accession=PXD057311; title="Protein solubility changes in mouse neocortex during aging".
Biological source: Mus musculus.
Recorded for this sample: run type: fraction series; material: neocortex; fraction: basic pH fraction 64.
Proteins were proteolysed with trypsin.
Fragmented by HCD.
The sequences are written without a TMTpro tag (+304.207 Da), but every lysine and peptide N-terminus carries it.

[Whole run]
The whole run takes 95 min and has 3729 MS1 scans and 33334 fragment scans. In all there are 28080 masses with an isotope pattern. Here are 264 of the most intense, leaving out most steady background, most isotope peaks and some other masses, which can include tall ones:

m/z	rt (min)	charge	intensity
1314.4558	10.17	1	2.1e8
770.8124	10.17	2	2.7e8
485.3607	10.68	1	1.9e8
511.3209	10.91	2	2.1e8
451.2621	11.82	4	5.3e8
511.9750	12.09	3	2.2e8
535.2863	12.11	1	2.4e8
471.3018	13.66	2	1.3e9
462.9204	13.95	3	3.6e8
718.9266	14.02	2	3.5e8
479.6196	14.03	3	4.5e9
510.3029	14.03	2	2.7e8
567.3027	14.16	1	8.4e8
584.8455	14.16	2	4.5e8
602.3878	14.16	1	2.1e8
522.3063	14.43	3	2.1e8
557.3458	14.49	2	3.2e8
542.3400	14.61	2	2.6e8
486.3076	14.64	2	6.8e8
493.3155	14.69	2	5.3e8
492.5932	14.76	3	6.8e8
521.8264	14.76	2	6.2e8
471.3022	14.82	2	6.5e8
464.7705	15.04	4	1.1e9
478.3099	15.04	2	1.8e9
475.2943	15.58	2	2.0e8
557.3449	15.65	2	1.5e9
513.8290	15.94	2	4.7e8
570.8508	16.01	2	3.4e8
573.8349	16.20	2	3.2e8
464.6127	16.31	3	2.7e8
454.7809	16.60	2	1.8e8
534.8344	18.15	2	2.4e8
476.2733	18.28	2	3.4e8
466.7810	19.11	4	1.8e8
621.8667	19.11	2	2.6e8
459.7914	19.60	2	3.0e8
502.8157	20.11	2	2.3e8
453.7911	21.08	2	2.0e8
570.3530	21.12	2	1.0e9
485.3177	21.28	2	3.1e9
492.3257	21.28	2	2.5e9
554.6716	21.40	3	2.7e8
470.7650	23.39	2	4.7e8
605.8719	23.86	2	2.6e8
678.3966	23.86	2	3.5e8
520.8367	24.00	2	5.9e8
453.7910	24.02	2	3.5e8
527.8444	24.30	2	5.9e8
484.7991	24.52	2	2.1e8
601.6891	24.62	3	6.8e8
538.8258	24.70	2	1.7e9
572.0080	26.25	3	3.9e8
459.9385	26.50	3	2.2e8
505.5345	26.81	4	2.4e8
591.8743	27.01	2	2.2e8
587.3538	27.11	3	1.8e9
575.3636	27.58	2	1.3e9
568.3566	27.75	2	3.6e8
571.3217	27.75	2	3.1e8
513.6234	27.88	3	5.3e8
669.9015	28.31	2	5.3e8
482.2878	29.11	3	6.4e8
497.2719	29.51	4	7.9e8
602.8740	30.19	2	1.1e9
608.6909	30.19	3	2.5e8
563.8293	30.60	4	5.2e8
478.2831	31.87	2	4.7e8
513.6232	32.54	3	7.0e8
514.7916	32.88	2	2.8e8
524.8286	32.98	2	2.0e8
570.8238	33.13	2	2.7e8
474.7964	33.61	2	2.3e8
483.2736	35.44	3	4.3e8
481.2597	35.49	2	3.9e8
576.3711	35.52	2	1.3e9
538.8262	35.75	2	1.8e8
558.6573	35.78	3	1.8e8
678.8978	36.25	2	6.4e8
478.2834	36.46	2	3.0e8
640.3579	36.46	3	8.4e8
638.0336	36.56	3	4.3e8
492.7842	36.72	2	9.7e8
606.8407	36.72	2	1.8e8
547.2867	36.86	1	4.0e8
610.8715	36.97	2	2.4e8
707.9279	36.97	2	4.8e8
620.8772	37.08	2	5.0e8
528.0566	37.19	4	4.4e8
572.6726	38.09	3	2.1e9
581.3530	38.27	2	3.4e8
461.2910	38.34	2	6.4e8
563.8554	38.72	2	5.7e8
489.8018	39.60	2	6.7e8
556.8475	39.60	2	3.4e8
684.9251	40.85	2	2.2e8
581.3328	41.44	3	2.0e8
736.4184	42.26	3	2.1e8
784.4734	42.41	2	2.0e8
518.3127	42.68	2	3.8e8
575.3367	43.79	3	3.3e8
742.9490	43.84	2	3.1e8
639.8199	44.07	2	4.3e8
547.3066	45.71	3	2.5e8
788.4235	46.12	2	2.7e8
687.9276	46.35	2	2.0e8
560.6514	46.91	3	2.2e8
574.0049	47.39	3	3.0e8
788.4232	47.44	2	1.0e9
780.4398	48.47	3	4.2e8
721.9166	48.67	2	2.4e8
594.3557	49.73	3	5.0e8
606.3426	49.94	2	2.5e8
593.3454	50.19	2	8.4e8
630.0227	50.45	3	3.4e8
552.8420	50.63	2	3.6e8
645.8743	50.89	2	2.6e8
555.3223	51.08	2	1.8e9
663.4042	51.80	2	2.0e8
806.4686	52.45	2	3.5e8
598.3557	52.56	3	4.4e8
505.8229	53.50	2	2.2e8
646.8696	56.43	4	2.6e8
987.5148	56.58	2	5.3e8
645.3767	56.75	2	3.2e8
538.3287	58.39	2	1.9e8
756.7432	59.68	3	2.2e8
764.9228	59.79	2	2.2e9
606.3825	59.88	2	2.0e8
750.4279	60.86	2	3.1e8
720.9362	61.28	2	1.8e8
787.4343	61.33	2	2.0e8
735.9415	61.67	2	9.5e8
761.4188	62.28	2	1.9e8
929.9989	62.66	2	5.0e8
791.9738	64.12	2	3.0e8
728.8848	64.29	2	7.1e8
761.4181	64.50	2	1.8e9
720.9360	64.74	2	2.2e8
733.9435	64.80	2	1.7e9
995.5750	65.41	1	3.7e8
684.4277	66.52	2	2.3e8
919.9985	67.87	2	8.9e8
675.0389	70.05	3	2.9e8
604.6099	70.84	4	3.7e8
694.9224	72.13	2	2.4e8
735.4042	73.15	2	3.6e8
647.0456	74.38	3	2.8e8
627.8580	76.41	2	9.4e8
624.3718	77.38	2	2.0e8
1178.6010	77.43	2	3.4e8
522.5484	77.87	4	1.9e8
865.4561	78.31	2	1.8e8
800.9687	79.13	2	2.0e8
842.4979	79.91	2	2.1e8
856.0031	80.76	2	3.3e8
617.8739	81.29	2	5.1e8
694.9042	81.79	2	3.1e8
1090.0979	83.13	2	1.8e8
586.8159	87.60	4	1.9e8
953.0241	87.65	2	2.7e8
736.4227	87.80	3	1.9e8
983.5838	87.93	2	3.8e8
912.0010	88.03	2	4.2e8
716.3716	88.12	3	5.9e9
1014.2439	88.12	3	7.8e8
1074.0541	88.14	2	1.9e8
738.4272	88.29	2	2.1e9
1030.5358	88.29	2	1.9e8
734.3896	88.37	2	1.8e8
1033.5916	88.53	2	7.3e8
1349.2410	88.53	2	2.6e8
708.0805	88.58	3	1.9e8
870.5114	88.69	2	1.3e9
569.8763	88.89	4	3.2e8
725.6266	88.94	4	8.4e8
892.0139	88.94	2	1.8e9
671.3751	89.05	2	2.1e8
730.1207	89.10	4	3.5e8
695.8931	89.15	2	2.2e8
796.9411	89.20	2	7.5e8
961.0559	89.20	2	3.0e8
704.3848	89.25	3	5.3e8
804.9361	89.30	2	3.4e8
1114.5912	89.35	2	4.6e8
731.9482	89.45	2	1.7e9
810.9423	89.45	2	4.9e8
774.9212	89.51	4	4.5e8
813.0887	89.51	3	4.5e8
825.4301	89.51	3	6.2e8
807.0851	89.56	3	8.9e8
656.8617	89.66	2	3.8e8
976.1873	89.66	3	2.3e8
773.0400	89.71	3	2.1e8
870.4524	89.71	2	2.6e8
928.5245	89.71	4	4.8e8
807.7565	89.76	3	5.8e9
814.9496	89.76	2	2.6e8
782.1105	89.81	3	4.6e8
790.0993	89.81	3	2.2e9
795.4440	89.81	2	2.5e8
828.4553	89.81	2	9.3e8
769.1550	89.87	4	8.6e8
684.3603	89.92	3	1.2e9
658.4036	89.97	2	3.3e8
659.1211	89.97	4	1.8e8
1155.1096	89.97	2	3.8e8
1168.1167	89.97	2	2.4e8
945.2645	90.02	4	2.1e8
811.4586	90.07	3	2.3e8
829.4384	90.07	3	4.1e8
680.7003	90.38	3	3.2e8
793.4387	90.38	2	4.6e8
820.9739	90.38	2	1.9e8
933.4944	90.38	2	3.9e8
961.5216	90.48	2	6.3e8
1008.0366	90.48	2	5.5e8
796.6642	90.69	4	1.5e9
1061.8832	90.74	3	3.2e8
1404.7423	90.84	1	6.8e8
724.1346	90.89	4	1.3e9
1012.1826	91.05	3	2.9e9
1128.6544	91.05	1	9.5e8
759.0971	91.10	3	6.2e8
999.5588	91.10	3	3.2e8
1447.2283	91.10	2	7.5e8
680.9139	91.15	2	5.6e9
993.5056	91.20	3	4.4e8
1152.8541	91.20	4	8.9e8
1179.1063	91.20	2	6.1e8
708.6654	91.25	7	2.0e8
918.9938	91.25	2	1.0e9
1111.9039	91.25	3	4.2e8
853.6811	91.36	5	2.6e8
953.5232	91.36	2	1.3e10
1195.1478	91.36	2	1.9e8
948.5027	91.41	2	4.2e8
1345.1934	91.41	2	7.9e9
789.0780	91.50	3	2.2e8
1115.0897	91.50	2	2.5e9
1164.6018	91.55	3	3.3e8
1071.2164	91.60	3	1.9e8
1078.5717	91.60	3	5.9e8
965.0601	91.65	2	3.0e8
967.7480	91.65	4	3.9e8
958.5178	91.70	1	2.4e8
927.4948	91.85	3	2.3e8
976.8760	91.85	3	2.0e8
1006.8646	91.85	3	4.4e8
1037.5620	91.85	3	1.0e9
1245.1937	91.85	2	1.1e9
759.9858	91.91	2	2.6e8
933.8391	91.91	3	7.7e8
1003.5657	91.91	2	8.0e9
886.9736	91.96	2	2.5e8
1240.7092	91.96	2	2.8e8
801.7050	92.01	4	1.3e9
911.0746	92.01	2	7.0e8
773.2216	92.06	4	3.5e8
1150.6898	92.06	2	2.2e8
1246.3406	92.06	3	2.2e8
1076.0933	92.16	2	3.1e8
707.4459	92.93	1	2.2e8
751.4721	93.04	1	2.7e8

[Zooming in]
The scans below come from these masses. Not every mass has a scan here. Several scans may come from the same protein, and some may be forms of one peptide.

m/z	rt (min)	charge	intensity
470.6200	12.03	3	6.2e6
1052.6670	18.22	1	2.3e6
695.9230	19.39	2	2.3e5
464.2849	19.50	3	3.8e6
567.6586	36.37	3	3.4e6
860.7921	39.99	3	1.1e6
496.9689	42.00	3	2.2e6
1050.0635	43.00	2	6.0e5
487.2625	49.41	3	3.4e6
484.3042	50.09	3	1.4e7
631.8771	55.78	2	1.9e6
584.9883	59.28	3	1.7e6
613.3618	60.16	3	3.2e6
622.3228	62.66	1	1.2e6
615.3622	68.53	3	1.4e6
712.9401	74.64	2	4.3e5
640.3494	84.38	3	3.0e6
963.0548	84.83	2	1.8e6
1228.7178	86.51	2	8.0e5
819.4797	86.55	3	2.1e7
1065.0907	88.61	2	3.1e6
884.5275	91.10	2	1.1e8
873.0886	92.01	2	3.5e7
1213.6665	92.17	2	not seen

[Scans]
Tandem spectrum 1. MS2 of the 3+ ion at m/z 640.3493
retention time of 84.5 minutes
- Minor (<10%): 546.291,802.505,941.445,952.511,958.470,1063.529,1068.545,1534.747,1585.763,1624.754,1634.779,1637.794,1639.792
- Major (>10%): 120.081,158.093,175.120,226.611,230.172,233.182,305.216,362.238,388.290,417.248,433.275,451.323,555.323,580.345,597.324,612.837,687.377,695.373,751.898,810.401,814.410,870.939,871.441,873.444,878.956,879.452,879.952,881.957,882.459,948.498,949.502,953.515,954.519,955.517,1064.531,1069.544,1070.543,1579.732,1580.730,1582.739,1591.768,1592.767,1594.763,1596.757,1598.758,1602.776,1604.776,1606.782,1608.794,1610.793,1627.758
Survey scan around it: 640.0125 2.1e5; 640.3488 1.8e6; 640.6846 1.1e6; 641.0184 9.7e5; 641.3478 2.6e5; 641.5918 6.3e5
Best candidate: GAFDDMKELER
Confidence: confident
Could also be: none in contention
Interpreted peaks: {"imm(F)": 120.081, "y1-NH3": 158.093, "y1": 175.120, "cleaved tag": 305.216, "b1": 362.238, "y3": 417.248, "b2": 433.275, "y4": 546.291, "y6++": 555.323, "b3": 580.345, "y7++": 612.837, "b7++": 687.377, "b4": 695.373, "b8++": 751.898, "b5": 810.401, "b6": 941.445}

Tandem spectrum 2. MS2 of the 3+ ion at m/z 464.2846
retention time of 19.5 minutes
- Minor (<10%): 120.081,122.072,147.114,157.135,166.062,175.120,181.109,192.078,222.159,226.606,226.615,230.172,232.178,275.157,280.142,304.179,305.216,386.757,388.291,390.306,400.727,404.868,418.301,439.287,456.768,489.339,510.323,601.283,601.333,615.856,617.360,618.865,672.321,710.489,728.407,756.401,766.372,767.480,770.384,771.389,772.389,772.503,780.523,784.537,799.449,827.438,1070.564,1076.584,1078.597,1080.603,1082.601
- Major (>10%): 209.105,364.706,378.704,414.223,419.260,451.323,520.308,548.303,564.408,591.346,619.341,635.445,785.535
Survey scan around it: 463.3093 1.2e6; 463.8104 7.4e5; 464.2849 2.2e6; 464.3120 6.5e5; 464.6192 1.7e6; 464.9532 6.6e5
Best candidate: NEAHAIK
Confidence: confident
Could also be: none in contention
Interpreted peaks: {"internal AH-CO": 181.109, "internal AH": 209.105, "internal AHA": 280.142, "cleaved tag": 305.216, "b4++": 378.704, "y4++": 386.757, "b5++": 414.223, "b1": 419.260, "y1": 451.323, "a2": 520.308, "b2": 548.303, "y2": 564.408, "a3": 591.346, "b3-H2O": 601.333, "b3": 619.341, "y3": 635.445, "a4": 728.407, "b4": 756.401, "y4": 772.503, "a5": 799.449, "b5": 827.438}

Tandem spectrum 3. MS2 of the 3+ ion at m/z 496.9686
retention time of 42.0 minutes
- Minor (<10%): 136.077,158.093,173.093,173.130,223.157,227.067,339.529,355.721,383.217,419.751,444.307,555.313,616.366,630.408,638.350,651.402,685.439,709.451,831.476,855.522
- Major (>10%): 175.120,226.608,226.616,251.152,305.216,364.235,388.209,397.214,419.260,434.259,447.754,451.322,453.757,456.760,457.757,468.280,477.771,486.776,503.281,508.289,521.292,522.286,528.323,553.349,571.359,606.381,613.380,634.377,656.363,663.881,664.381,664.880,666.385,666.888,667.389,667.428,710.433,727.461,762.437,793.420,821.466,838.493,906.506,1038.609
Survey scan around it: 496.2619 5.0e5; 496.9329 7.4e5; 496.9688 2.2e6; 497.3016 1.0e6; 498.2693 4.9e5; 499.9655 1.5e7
Best candidate: ESIQPSVLRR
Confidence: confident
Could also be: none in contention
Interpreted peaks: {"y1-NH3": 158.093, "y1": 175.120, "cleaved tag": 305.216, "y6-NH3++": 355.721, "y6++": 364.235, "y7-H2O++": 419.260, "y7-NH3++": 419.751, "b1": 434.259, "y3": 444.307, "b2-H2O": 503.281, "b2": 521.292, "y9++": 528.323, "internal PSVLR": 553.349, "a3": 606.381, "y5-NH3": 613.380, "b3-H2O": 616.366, "y5": 630.408, "b3": 634.377, "y6-H2O": 709.451, "y6-NH3": 710.433, "y6": 727.461, "b4": 762.437, "y7-NH3": 838.493, "y7": 855.522, "y9-NH3": 1038.609}

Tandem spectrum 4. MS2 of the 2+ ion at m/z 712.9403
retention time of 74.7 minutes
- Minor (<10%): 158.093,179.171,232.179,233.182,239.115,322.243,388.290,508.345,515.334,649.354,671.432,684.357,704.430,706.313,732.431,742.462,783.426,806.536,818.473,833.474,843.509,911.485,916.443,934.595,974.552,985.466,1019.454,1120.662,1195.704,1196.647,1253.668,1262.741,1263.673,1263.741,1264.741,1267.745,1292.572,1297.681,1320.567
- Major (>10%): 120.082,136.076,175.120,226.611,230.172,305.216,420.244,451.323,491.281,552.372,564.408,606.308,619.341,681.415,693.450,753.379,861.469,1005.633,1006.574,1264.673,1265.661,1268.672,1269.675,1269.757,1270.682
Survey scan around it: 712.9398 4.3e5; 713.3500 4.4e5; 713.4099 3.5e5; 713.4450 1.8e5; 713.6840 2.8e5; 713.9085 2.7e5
Best candidate: DAQIELK
Confidence: possible
Could also be: DAQILEK [unlikely]
Interpreted peaks, taking the likeliest candidate: {"cleaved tag": 305.216, "b1": 420.244, "y1": 451.323, "b2": 491.281, "y2": 564.408, "b3": 619.341, "y3": 693.450, "p-NH3++": 704.430, "b4": 732.431, "y4": 806.536, "a5": 833.474, "b5": 861.469, "y5": 934.595, "b6": 974.552, "y6": 1005.633}

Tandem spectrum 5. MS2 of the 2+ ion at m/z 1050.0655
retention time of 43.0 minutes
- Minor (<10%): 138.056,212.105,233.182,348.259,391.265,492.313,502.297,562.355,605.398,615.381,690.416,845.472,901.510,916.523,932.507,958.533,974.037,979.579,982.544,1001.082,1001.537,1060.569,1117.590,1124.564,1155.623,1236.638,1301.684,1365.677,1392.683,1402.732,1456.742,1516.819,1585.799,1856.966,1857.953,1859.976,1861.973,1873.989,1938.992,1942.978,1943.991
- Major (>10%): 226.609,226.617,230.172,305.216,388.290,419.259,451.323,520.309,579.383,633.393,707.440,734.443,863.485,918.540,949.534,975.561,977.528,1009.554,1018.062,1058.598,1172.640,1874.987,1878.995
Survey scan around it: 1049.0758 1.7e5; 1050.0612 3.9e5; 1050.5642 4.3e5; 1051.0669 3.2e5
Best candidate: NTLTENM(ox)GPNQQK
Confidence: confident
Could also be: none in contention
Interpreted peaks: {"internal PN": 212.105, "cleaved tag": 305.216, "a1": 391.265, "b1": 419.259, "y1": 451.323, "a2": 492.313, "b2-H2O": 502.297, "b2": 520.309, "y2-NH3": 562.355, "y2": 579.383, "a3": 605.398, "b3-H2O": 615.381, "b3": 633.393, "y3-NH3": 690.416, "y3": 707.440, "b4": 734.443, "b5-H2O": 845.472, "b5": 863.485, "y5-NH3": 901.510, "y5": 918.540, "a6": 949.534, "y6-NH3": 958.533, "y6": 975.561, "b6": 977.528, "p-CH4SO++": 1018.062, "y7-CH4SO": 1058.598, "b7-CH4SO": 1060.569, "b8-CH4SO": 1117.590, "b7": 1124.564, "y8-CH4SO": 1172.640, "y8": 1236.638, "y9-CH4SO": 1301.684, "y9": 1365.677, "b10": 1392.683, "y10-CH4SO": 1402.732, "b11-CH4SO": 1456.742}

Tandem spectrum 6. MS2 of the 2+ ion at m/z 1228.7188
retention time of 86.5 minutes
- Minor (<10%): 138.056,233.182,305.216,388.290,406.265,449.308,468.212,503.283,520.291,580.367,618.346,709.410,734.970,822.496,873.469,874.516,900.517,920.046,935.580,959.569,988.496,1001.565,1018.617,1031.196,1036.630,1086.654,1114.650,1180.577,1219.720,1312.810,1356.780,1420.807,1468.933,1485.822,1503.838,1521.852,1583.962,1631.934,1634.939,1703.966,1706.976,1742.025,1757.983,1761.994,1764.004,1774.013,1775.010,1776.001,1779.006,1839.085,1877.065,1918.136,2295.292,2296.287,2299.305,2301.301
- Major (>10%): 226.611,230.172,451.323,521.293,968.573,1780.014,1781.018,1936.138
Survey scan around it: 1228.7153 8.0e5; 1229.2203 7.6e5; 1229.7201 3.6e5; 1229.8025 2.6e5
Best candidate: TDPPSADKTLLEEK
Confidence: confident
Could also be: none in contention
Interpreted peaks: {"cleaved tag": 305.216, "b1": 406.265, "y1": 451.323, "internal PPSAD": 468.212, "b2-H2O": 503.283, "b2": 521.293, "y2": 580.367, "b3": 618.346, "y3": 709.410, "y7++": 734.970, "y4": 822.496, "b6": 873.469, "b11++": 874.516, "internal PPSADK": 900.517, "y11++": 920.046, "y5": 935.580, "y12-H2O++": 959.569, "y12++": 968.573, "b7": 988.496, "y6-H2O": 1018.617, "y6": 1036.630, "p-H2O++": 1219.720, "b8": 1420.807, "y7": 1468.933, "b9-H2O": 1503.838, "b9": 1521.852, "y8": 1583.962, "b10": 1634.939, "y10": 1742.025, "y11": 1839.085, "b12": 1877.065, "y12-H2O": 1918.136, "y12": 1936.138}

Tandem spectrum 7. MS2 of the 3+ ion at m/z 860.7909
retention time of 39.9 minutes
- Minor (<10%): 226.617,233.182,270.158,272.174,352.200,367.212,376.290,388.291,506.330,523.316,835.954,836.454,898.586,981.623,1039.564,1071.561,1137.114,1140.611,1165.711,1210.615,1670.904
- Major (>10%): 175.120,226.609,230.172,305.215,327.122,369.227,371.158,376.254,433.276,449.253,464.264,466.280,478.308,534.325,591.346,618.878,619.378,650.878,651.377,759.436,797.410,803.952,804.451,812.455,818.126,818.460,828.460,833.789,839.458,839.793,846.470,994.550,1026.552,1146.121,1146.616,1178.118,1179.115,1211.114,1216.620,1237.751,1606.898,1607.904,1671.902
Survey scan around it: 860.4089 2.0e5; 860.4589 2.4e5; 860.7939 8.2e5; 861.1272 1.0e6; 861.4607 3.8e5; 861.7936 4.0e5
Best candidate: AGTGPASPSADAM(ox)TM(ox)KPPPR
Confidence: confident
Could also be: none in contention
Interpreted peaks: {"y1": 175.120, "y2": 272.174, "cleaved tag": 305.215, "y3-NH3": 352.200, "y3": 369.227, "internal PSAD": 371.158, "b1": 376.254, "b2": 433.276, "y4-NH3": 449.253, "y4": 466.280, "a3": 506.330, "y6++": 523.316, "b3": 534.325, "b4": 591.346, "b6": 759.436, "b7-H2O": 828.460, "p-CH4SO+++": 839.458, "b7": 846.470, "y5": 898.586, "y6-CH4SO": 981.623, "b11": 1216.620, "y13-CH4SO": 1670.904}

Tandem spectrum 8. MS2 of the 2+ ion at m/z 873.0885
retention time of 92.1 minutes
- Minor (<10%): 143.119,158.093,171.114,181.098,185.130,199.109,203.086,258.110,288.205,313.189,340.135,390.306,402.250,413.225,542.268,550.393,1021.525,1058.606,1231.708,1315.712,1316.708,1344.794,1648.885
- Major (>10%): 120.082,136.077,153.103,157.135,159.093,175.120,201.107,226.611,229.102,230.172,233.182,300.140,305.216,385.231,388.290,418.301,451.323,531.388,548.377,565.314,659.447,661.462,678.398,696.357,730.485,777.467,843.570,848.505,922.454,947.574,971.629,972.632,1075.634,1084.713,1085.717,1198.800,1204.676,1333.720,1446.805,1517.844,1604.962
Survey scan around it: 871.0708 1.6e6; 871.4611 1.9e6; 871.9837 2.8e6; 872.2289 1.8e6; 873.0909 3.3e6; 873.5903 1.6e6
Best candidate: ILQAIQLLPK
Confidence: confident
Could also be: none in contention
Interpreted peaks: {"cleaved tag": 305.216, "a1": 390.306, "b1": 418.301, "y1": 451.323, "b2": 531.388, "y2": 548.377, "b3": 659.447, "y3": 661.462, "b4": 730.485, "b5": 843.570, "b6": 971.629, "b7": 1084.713}

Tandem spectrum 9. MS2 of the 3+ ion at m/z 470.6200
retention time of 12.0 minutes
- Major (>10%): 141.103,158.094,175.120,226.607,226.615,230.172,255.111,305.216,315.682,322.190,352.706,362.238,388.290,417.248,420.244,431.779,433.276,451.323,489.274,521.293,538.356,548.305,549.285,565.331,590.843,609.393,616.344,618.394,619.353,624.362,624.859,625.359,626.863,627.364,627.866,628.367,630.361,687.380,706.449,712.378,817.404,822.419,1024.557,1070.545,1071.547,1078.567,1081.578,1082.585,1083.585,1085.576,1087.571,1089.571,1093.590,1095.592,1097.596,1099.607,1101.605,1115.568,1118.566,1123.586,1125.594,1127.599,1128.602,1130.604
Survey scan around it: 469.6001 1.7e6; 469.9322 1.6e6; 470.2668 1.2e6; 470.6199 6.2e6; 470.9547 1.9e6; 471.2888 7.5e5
Best candidate: QDRPASK
Confidence: probable
Could also be: none in contention
Interpreted peaks: {"cleaved tag": 305.216, "b3++": 352.706, "y5++": 431.779, "b1": 433.276, "y1": 451.323, "y2": 538.356, "b2": 548.305, "y3": 609.393, "b3-NH3": 687.380, "y4": 706.449}

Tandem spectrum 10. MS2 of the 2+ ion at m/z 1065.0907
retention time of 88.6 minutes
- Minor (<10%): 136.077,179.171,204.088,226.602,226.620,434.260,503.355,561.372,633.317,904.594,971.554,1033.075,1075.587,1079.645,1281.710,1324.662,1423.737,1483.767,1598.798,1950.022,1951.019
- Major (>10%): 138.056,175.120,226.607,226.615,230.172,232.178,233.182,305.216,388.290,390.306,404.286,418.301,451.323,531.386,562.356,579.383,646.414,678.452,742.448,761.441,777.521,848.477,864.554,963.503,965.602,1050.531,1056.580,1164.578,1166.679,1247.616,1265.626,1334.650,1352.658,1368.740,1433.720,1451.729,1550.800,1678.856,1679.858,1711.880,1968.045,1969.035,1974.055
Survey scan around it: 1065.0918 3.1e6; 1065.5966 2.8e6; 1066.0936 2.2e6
Best candidate: ILDDSDSNTSVVQK
Confidence: confident
Could also be: none in contention
Interpreted peaks: {"cleaved tag": 305.216, "a1": 390.306, "b1": 418.301, "y1": 451.323, "b2": 531.386, "y2-H2O": 561.372, "y2-NH3": 562.356, "y2": 579.383, "b3": 646.414, "y3": 678.452, "b4": 761.441, "y4": 777.521, "b5": 848.477, "y5": 864.554, "b6": 963.503, "y6": 965.602, "b7": 1050.531, "p-NH3++": 1056.580, "y7": 1079.645, "b8": 1164.578, "y8": 1166.679, "b9-H2O": 1247.616, "b9": 1265.626, "y9": 1281.710, "a10": 1324.662, "b10-H2O": 1334.650, "b10": 1352.658, "y10": 1368.740, "a11": 1423.737, "b11-H2O": 1433.720, "b11": 1451.729, "y11": 1483.767, "b12": 1550.800, "y12": 1598.798, "b13": 1678.856, "b13 13C": 1679.858, "y13": 1711.880}

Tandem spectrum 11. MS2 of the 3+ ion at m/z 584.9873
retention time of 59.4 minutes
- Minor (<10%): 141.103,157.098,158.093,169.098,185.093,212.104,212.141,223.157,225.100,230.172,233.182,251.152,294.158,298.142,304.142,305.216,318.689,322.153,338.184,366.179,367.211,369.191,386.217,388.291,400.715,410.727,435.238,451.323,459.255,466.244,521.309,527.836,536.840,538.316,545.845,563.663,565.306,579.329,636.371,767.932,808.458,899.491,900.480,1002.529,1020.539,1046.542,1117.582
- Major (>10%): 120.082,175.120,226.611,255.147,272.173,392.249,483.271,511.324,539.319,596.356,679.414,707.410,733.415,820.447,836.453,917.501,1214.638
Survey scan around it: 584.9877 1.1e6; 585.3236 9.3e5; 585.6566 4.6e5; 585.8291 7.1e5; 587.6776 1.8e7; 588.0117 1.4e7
Best candidate: SFPAEPSHLPNPR
Confidence: confident
Could also be: none in contention
Interpreted peaks: {"imm(F)": 120.082, "internal PA-CO": 141.103, "internal PS-CO": 157.098, "y1-NH3": 158.093, "internal PA": 169.098, "y1": 175.120, "internal PS": 185.093, "internal PN": 212.104, "internal HL-CO": 223.157, "internal SH": 225.100, "internal HL": 251.152, "y2-NH3": 255.147, "y2": 272.173, "internal PAE": 298.142, "internal PSH-H2O": 304.142, "cleaved tag": 305.216, "internal PSH": 322.153, "internal SHL": 338.184, "y6++": 367.211, "y3-NH3": 369.191, "y3": 386.217, "b1": 392.249, "y7++": 410.727, "internal PSHL": 435.238, "y8++": 459.255, "y4-NH3": 466.244, "y4": 483.271, "a2": 511.324, "b2-H2O": 521.309, "b2": 539.319, "y5-NH3": 579.329, "y5": 596.356, "b3": 636.371, "a4": 679.414, "b4": 707.410, "y6": 733.415, "a5": 808.458, "y7": 820.447, "b5": 836.453, "y8-H2O": 899.491, "y8-NH3": 900.480, "y8": 917.501, "b7-H2O": 1002.529, "b7": 1020.539, "y9": 1046.542, "y10": 1117.582, "y11": 1214.638}

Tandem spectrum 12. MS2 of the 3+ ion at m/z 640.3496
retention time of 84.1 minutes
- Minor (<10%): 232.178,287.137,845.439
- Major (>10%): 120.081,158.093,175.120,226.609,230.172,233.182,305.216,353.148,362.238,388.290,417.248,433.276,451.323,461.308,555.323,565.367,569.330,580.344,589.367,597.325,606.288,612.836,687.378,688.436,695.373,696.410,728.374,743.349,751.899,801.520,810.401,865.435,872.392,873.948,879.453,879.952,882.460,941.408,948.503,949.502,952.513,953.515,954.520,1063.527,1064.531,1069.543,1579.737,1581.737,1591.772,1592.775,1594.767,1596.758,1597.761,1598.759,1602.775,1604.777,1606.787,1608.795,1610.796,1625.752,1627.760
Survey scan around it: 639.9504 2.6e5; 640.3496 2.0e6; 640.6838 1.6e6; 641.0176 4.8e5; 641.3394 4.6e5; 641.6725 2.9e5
Same precursor as scan 1 and at about the same time. Recurring here: that scan's b4, b5, b7++, b8++, y1, y3, y6++ and y7++.
Best candidate: GAFDDMKELER
Confidence: confident
Could also be: none in contention
Interpreted peaks: {"imm(F)": 120.081, "y1-NH3": 158.093, "y1": 175.120, "y2-NH3": 287.137, "cleaved tag": 305.216, "b1": 362.238, "y3": 417.248, "b2": 433.276, "y6++": 555.323, "b3": 580.344, "y7++": 612.836, "b7++": 687.378, "b4": 695.373, "b8++": 751.899, "b5": 810.401}

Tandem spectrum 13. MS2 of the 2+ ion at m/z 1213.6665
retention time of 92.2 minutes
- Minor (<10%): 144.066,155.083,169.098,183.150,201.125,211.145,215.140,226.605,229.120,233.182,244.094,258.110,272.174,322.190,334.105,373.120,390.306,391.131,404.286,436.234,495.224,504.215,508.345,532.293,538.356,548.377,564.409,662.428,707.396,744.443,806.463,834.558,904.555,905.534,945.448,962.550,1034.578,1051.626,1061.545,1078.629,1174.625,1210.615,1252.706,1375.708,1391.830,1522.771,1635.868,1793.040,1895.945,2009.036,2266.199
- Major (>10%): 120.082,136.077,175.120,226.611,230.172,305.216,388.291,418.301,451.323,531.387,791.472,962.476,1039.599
Best candidate: IIMELFSNIVPQTAENFR
Confidence: confident
Could also be: none in contention
Interpreted peaks: {"imm(F)": 120.082, "y1": 175.120, "cleaved tag": 305.216, "y2": 322.190, "a1": 390.306, "b1": 418.301, "y3": 436.234, "b2": 531.387, "b3": 662.428, "b4": 791.472, "b5": 904.555, "y8-NH3": 945.448, "y8": 962.476, "b6": 1051.626, "y9": 1061.545, "y10": 1174.625, "b8": 1252.706, "y12": 1375.708, "y13": 1522.771, "y14": 1635.868, "y16": 1895.945, "y17": 2009.036}

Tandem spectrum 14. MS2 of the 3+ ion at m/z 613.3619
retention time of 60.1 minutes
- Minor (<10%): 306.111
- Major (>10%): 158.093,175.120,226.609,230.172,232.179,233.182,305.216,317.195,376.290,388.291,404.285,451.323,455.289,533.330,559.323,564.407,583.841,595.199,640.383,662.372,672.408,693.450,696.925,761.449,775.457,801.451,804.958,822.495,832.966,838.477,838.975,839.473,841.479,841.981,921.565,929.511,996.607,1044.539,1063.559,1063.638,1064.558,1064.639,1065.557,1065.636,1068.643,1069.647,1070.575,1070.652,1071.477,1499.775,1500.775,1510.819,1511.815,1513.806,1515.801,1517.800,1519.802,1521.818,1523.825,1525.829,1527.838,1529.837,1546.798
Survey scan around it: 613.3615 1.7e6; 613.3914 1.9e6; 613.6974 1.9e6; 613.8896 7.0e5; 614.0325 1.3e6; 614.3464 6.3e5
Best candidate: GKDQELLEAAR
Confidence: confident
Could also be: none in contention
Interpreted peaks: {"y1-NH3": 158.093, "y1": 175.120, "cleaved tag": 305.216, "y3": 317.195, "b3++": 455.289, "y5": 559.323, "b5++": 583.841, "b6++": 640.383, "y6": 672.408, "b7++": 696.925, "b8++": 761.449, "y7": 801.451, "y8": 929.511, "y9": 1044.539}

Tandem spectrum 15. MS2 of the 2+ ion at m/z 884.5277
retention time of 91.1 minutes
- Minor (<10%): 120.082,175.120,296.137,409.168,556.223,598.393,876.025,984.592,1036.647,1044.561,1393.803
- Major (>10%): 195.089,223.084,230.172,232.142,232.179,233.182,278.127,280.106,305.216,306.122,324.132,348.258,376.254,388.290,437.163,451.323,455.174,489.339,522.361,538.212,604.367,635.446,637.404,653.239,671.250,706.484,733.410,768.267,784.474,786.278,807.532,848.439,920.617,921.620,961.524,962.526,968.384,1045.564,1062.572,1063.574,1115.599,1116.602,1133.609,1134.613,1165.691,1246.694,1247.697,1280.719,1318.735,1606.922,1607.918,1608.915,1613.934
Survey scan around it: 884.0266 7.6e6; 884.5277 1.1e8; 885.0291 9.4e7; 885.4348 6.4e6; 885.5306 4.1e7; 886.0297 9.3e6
Best candidate: AIDEDLTALAK
Confidence: confident
Could also be: none in contention
Interpreted peaks: {"cleaved tag": 305.216, "a1": 348.258, "b1": 376.254, "y1": 451.323, "b2": 489.339, "y2": 522.361, "b3": 604.367, "y3": 635.446, "y4": 706.484, "b4": 733.410, "y5": 807.532, "b5": 848.439, "y6": 920.617, "b6": 961.524, "b7-H2O": 1044.561, "b7": 1062.572, "b8-H2O": 1115.599, "b8": 1133.609, "b9": 1246.694}

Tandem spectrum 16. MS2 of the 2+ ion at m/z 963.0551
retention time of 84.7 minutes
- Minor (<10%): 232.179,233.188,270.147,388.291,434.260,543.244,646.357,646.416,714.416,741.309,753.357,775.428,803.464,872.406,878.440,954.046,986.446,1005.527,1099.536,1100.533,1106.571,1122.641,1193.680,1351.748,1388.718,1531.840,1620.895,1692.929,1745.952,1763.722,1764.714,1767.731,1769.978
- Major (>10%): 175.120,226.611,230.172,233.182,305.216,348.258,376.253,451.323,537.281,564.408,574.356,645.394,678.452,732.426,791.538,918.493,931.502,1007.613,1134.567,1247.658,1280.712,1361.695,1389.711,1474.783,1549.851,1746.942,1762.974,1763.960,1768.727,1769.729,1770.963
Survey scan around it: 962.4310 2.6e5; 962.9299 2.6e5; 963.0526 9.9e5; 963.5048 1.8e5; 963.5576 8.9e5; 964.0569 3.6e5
Best candidate: APTASADSELNLK
Confidence: confident
Could also be: none in contention
Interpreted peaks: {"internal PTA": 270.147, "cleaved tag": 305.216, "a1": 348.258, "b1": 376.253, "y1": 451.323, "internal PTASAD": 543.244, "y2": 564.408, "b3": 574.356, "b4": 645.394, "y3": 678.452, "b5-H2O": 714.416, "b5": 732.426, "y12++": 775.428, "y4": 791.538, "b6": 803.464, "b7": 918.493, "p-H2O++": 954.046, "b8": 1005.527, "y6": 1007.613, "a9": 1106.571, "y7": 1122.641, "b9": 1134.567, "y8": 1193.680, "b10": 1247.658, "y9": 1280.712, "y10": 1351.748, "b11": 1361.695, "b12": 1474.783, "y12-H2O": 1531.840, "y12": 1549.851}

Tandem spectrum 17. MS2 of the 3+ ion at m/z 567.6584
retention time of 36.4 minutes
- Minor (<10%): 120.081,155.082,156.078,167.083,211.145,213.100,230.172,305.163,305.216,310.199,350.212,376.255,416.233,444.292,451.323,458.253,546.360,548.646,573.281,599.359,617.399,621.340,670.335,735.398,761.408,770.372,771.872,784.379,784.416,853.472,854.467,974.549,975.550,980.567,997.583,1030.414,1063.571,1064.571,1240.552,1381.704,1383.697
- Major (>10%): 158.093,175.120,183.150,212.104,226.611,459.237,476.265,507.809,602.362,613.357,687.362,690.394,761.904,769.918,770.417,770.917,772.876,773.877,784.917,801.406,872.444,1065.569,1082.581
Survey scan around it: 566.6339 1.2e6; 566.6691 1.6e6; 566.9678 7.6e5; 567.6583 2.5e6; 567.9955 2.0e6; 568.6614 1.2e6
Best candidate: ASRPIANPNPGFR
Confidence: confident
Could also be: none in contention
Interpreted peaks: {"imm(F)": 120.081, "y1-NH3": 158.093, "y1": 175.120, "y2-NH3": 305.163, "cleaved tag": 305.216, "b3++": 310.199, "b4-NH3++": 350.212, "b1": 376.255, "y4-H2O": 458.253, "y4-NH3": 459.237, "y4": 476.265, "b7++": 507.809, "y5-NH3": 573.281, "b3-NH3": 602.362, "b9++": 613.357, "y6-NH3": 670.335, "y6": 687.362, "b11++": 690.394, "y7-NH3": 784.379, "y7": 801.406, "y8": 872.444, "b7-NH3": 997.583, "y10": 1082.581}

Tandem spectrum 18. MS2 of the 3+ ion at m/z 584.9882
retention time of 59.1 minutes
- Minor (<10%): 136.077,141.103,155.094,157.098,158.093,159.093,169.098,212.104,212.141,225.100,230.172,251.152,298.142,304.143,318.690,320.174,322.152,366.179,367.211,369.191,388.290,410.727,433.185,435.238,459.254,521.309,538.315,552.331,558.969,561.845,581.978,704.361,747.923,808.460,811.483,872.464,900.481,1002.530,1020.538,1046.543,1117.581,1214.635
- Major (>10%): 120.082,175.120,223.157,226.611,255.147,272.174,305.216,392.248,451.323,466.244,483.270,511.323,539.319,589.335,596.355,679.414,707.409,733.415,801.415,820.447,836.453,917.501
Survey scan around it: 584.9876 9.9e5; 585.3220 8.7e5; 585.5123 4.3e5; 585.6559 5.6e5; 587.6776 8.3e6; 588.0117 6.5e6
The same precursor as scan 11 and at about the same time. The peaks in common include scan 11's y6++, y7, y7++, y8, y8++, y9, y10 and y11.
Best candidate: SFPAEPSHLPNPR
Confidence: confident
Could also be: none in contention
Interpreted peaks: {"imm(F)": 120.082, "internal PA-CO": 141.103, "y1-NH3": 158.093, "internal PA": 169.098, "y1": 175.120, "internal PN": 212.104, "internal HL-CO": 223.157, "internal SH": 225.100, "internal HL": 251.152, "y2-NH3": 255.147, "y2": 272.174, "internal PAE": 298.142, "internal PSH-H2O": 304.143, "cleaved tag": 305.216, "internal PSH": 322.152, "y6++": 367.211, "y3-NH3": 369.191, "b1": 392.248, "y7++": 410.727, "internal PSHL": 435.238, "y8++": 459.254, "y4-NH3": 466.244, "y4": 483.270, "a2": 511.323, "b2-H2O": 521.309, "b2": 539.319, "y5": 596.355, "a4": 679.414, "b4": 707.409, "y6": 733.415, "a5": 808.460, "y7": 820.447, "b5": 836.453, "y8-NH3": 900.481, "y8": 917.501, "b7-H2O": 1002.530, "b7": 1020.538, "y9": 1046.543, "y10": 1117.581, "y11": 1214.635}

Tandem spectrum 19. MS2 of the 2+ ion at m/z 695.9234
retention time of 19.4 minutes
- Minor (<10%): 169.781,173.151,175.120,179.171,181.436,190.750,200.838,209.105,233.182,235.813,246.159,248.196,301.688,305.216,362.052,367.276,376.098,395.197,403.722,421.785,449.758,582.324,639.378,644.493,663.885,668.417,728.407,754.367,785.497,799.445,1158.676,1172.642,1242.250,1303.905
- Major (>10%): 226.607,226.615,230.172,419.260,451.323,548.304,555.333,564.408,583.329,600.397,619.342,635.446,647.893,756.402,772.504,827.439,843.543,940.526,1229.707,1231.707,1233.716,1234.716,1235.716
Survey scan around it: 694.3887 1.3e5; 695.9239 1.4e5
The same neutral mass as scan 2, at another charge and at about the same time. Recurring here: scan 2's b2, b3, b4, b5, y1, y2, y3 and y4.
Best candidate: NEAHAIK
Confidence: confident
Could also be: none in contention
Interpreted peaks: {"cleaved tag": 305.216, "b1": 419.260, "y1": 451.323, "b2": 548.304, "y2": 564.408, "b3": 619.342, "y3": 635.446, "a4": 728.407, "b4": 756.402, "y4": 772.504, "a5": 799.445, "b5": 827.439, "y5": 843.543, "b6": 940.526}

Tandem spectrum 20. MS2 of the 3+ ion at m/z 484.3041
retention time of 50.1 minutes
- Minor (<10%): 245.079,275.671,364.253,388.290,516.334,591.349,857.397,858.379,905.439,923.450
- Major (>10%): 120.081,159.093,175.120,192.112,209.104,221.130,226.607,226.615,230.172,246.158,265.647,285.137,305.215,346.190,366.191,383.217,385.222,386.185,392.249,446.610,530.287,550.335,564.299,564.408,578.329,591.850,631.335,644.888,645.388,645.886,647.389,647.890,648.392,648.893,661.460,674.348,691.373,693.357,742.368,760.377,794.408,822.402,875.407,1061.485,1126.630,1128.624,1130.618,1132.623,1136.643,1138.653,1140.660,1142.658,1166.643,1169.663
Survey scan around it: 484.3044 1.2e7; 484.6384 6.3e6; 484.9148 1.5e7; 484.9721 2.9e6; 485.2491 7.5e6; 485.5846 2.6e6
Best candidate: DRDVPKL
Confidence: probable
Could also be: none in contention
Interpreted peaks: {"cleaved tag": 305.215, "b3++": 346.190, "a1": 392.249, "y6++": 516.334, "y2": 564.408, "y3": 661.460, "b3-NH3": 674.348, "b3": 691.373}

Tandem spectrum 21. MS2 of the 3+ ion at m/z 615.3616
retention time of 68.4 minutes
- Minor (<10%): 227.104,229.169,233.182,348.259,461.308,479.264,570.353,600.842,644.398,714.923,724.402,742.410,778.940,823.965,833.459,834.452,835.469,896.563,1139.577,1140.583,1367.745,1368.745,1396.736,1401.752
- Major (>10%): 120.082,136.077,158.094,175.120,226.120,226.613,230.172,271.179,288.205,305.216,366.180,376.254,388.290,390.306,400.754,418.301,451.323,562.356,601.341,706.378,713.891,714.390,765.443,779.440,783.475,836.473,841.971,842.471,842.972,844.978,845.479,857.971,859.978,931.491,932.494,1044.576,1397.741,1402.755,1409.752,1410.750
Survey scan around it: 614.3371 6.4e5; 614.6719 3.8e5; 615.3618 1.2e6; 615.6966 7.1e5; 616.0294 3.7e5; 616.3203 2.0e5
Best candidate: IPERIPQSTTELR
Confidence: confident
Could also be: none in contention
Interpreted peaks: {"y1-NH3": 158.094, "y1": 175.120, "y2-NH3": 271.179, "y2": 288.205, "cleaved tag": 305.216, "a1": 390.306, "b4++": 400.754, "b1": 418.301, "y10++": 600.842, "b3": 644.398, "y6": 706.378, "y12++": 713.891, "b11++": 778.940, "b4-NH3": 783.475, "b5-NH3": 896.563, "y8": 931.491, "y8 13C": 932.494, "y9": 1044.576, "y12-NH3": 1409.752}

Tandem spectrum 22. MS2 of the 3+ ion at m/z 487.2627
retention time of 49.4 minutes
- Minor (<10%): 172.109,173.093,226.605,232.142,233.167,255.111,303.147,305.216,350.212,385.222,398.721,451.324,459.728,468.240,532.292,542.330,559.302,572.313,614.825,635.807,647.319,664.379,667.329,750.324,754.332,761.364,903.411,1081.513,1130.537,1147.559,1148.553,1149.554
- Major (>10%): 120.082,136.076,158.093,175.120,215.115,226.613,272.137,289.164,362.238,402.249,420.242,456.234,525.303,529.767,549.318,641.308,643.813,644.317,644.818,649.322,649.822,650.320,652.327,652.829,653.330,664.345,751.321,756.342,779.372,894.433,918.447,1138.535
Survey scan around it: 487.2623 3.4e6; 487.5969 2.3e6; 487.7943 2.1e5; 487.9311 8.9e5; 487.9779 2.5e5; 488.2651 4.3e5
Best candidate: GYRDDFLGGR
Confidence: confident
Could also be: none in contention
Interpreted peaks: {"imm(F)": 120.082, "imm(Y)": 136.076, "y1-NH3": 158.093, "y1": 175.120, "y2-NH3": 215.115, "y2": 232.142, "y3-NH3": 272.137, "y3": 289.164, "cleaved tag": 305.216, "b1": 362.238, "y4-NH3": 385.222, "b4++": 398.721, "y4": 402.249, "b5++": 456.234, "y8-NH3++": 459.728, "y8++": 468.240, "b2": 525.303, "b6++": 529.767, "y5-NH3": 532.292, "y5": 549.318, "b8++": 614.825, "y6-NH3": 647.319, "y6": 664.345, "b3-NH3": 664.379, "y7-H2O": 761.364, "y7": 779.372, "b5-NH3": 894.433, "y8-NH3": 918.447, "y9-NH3": 1081.513}

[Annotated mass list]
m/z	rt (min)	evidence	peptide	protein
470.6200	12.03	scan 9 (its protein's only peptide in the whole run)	QDRPASK	Dcaf8 (rests on one peptide)
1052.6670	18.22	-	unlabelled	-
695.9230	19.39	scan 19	NEAHAIK	Ranbp2
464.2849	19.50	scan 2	NEAHAIK	Ranbp2
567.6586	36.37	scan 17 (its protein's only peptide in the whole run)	ASRPIANPNPGFR	Dusp15 (rests on one peptide)
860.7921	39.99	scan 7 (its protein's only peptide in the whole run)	AGTGPASPSADAM(ox)TM(ox)KPPPR	Cntn2 (rests on one peptide)
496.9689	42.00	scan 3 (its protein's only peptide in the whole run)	ESIQPSVLRR	Syt17 (rests on one peptide)
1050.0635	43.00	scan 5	NTLTENM(ox)GPNQQK	Ranbp2
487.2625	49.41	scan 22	GYRDDFLGGR	Eif4h
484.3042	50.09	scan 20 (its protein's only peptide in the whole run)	DRDVPKL	Htatip2 (rests on one peptide)
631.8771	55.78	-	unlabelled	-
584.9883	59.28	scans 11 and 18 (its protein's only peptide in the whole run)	SFPAEPSHLPNPR	Chd5 (rests on one peptide)
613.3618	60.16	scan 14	GKDQELLEAAR	Anks1b
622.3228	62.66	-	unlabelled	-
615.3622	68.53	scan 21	IPERIPQSTTELR	Slit1
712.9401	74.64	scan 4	DAQIELK (uncertain)	-
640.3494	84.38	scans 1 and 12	GAFDDMKELER	Slit1
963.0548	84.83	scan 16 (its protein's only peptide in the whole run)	APTASADSELNLK	Efhd1 (rests on one peptide)
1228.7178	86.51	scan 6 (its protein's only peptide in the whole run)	TDPPSADKTLLEEK	Grpel1 (rests on one peptide)
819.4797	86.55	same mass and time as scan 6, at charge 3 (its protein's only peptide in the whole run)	TDPPSADKTLLEEK	Grpel1 (rests on one peptide)
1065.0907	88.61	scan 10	ILDDSDSNTSVVQK	Ranbp2
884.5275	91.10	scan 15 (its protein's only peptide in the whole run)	AIDEDLTALAK	Tnik (rests on one peptide)
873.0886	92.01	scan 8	ILQAIQLLPK	Anks1b
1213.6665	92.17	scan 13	IIMELFSNIVPQTAENFR	Ranbp2

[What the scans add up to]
- Scans 1, 12 and 21: 2 peptides of Slit homolog 1 protein (Slit1, Q80TR4). These scans cover residues 103-113 and 534-546 of its 1531 residues.
- Scans 2, 5, 10, 13 and 19: 4 peptides of E3 SUMO-protein ligase RanBP2 (Ranbp2, Q9ERU9). These scans cover residues 721-734, 1103-1115, 1511-1517 and 2909-2926 of its 3053 residues.
- Scans 8 and 14: 2 peptides of Ankyrin repeat and sterile alpha motif domain-containing protein 1B (Anks1b, Q8BIZ1). These scans cover residues 2-12 and 865-874 of its 1259 residues.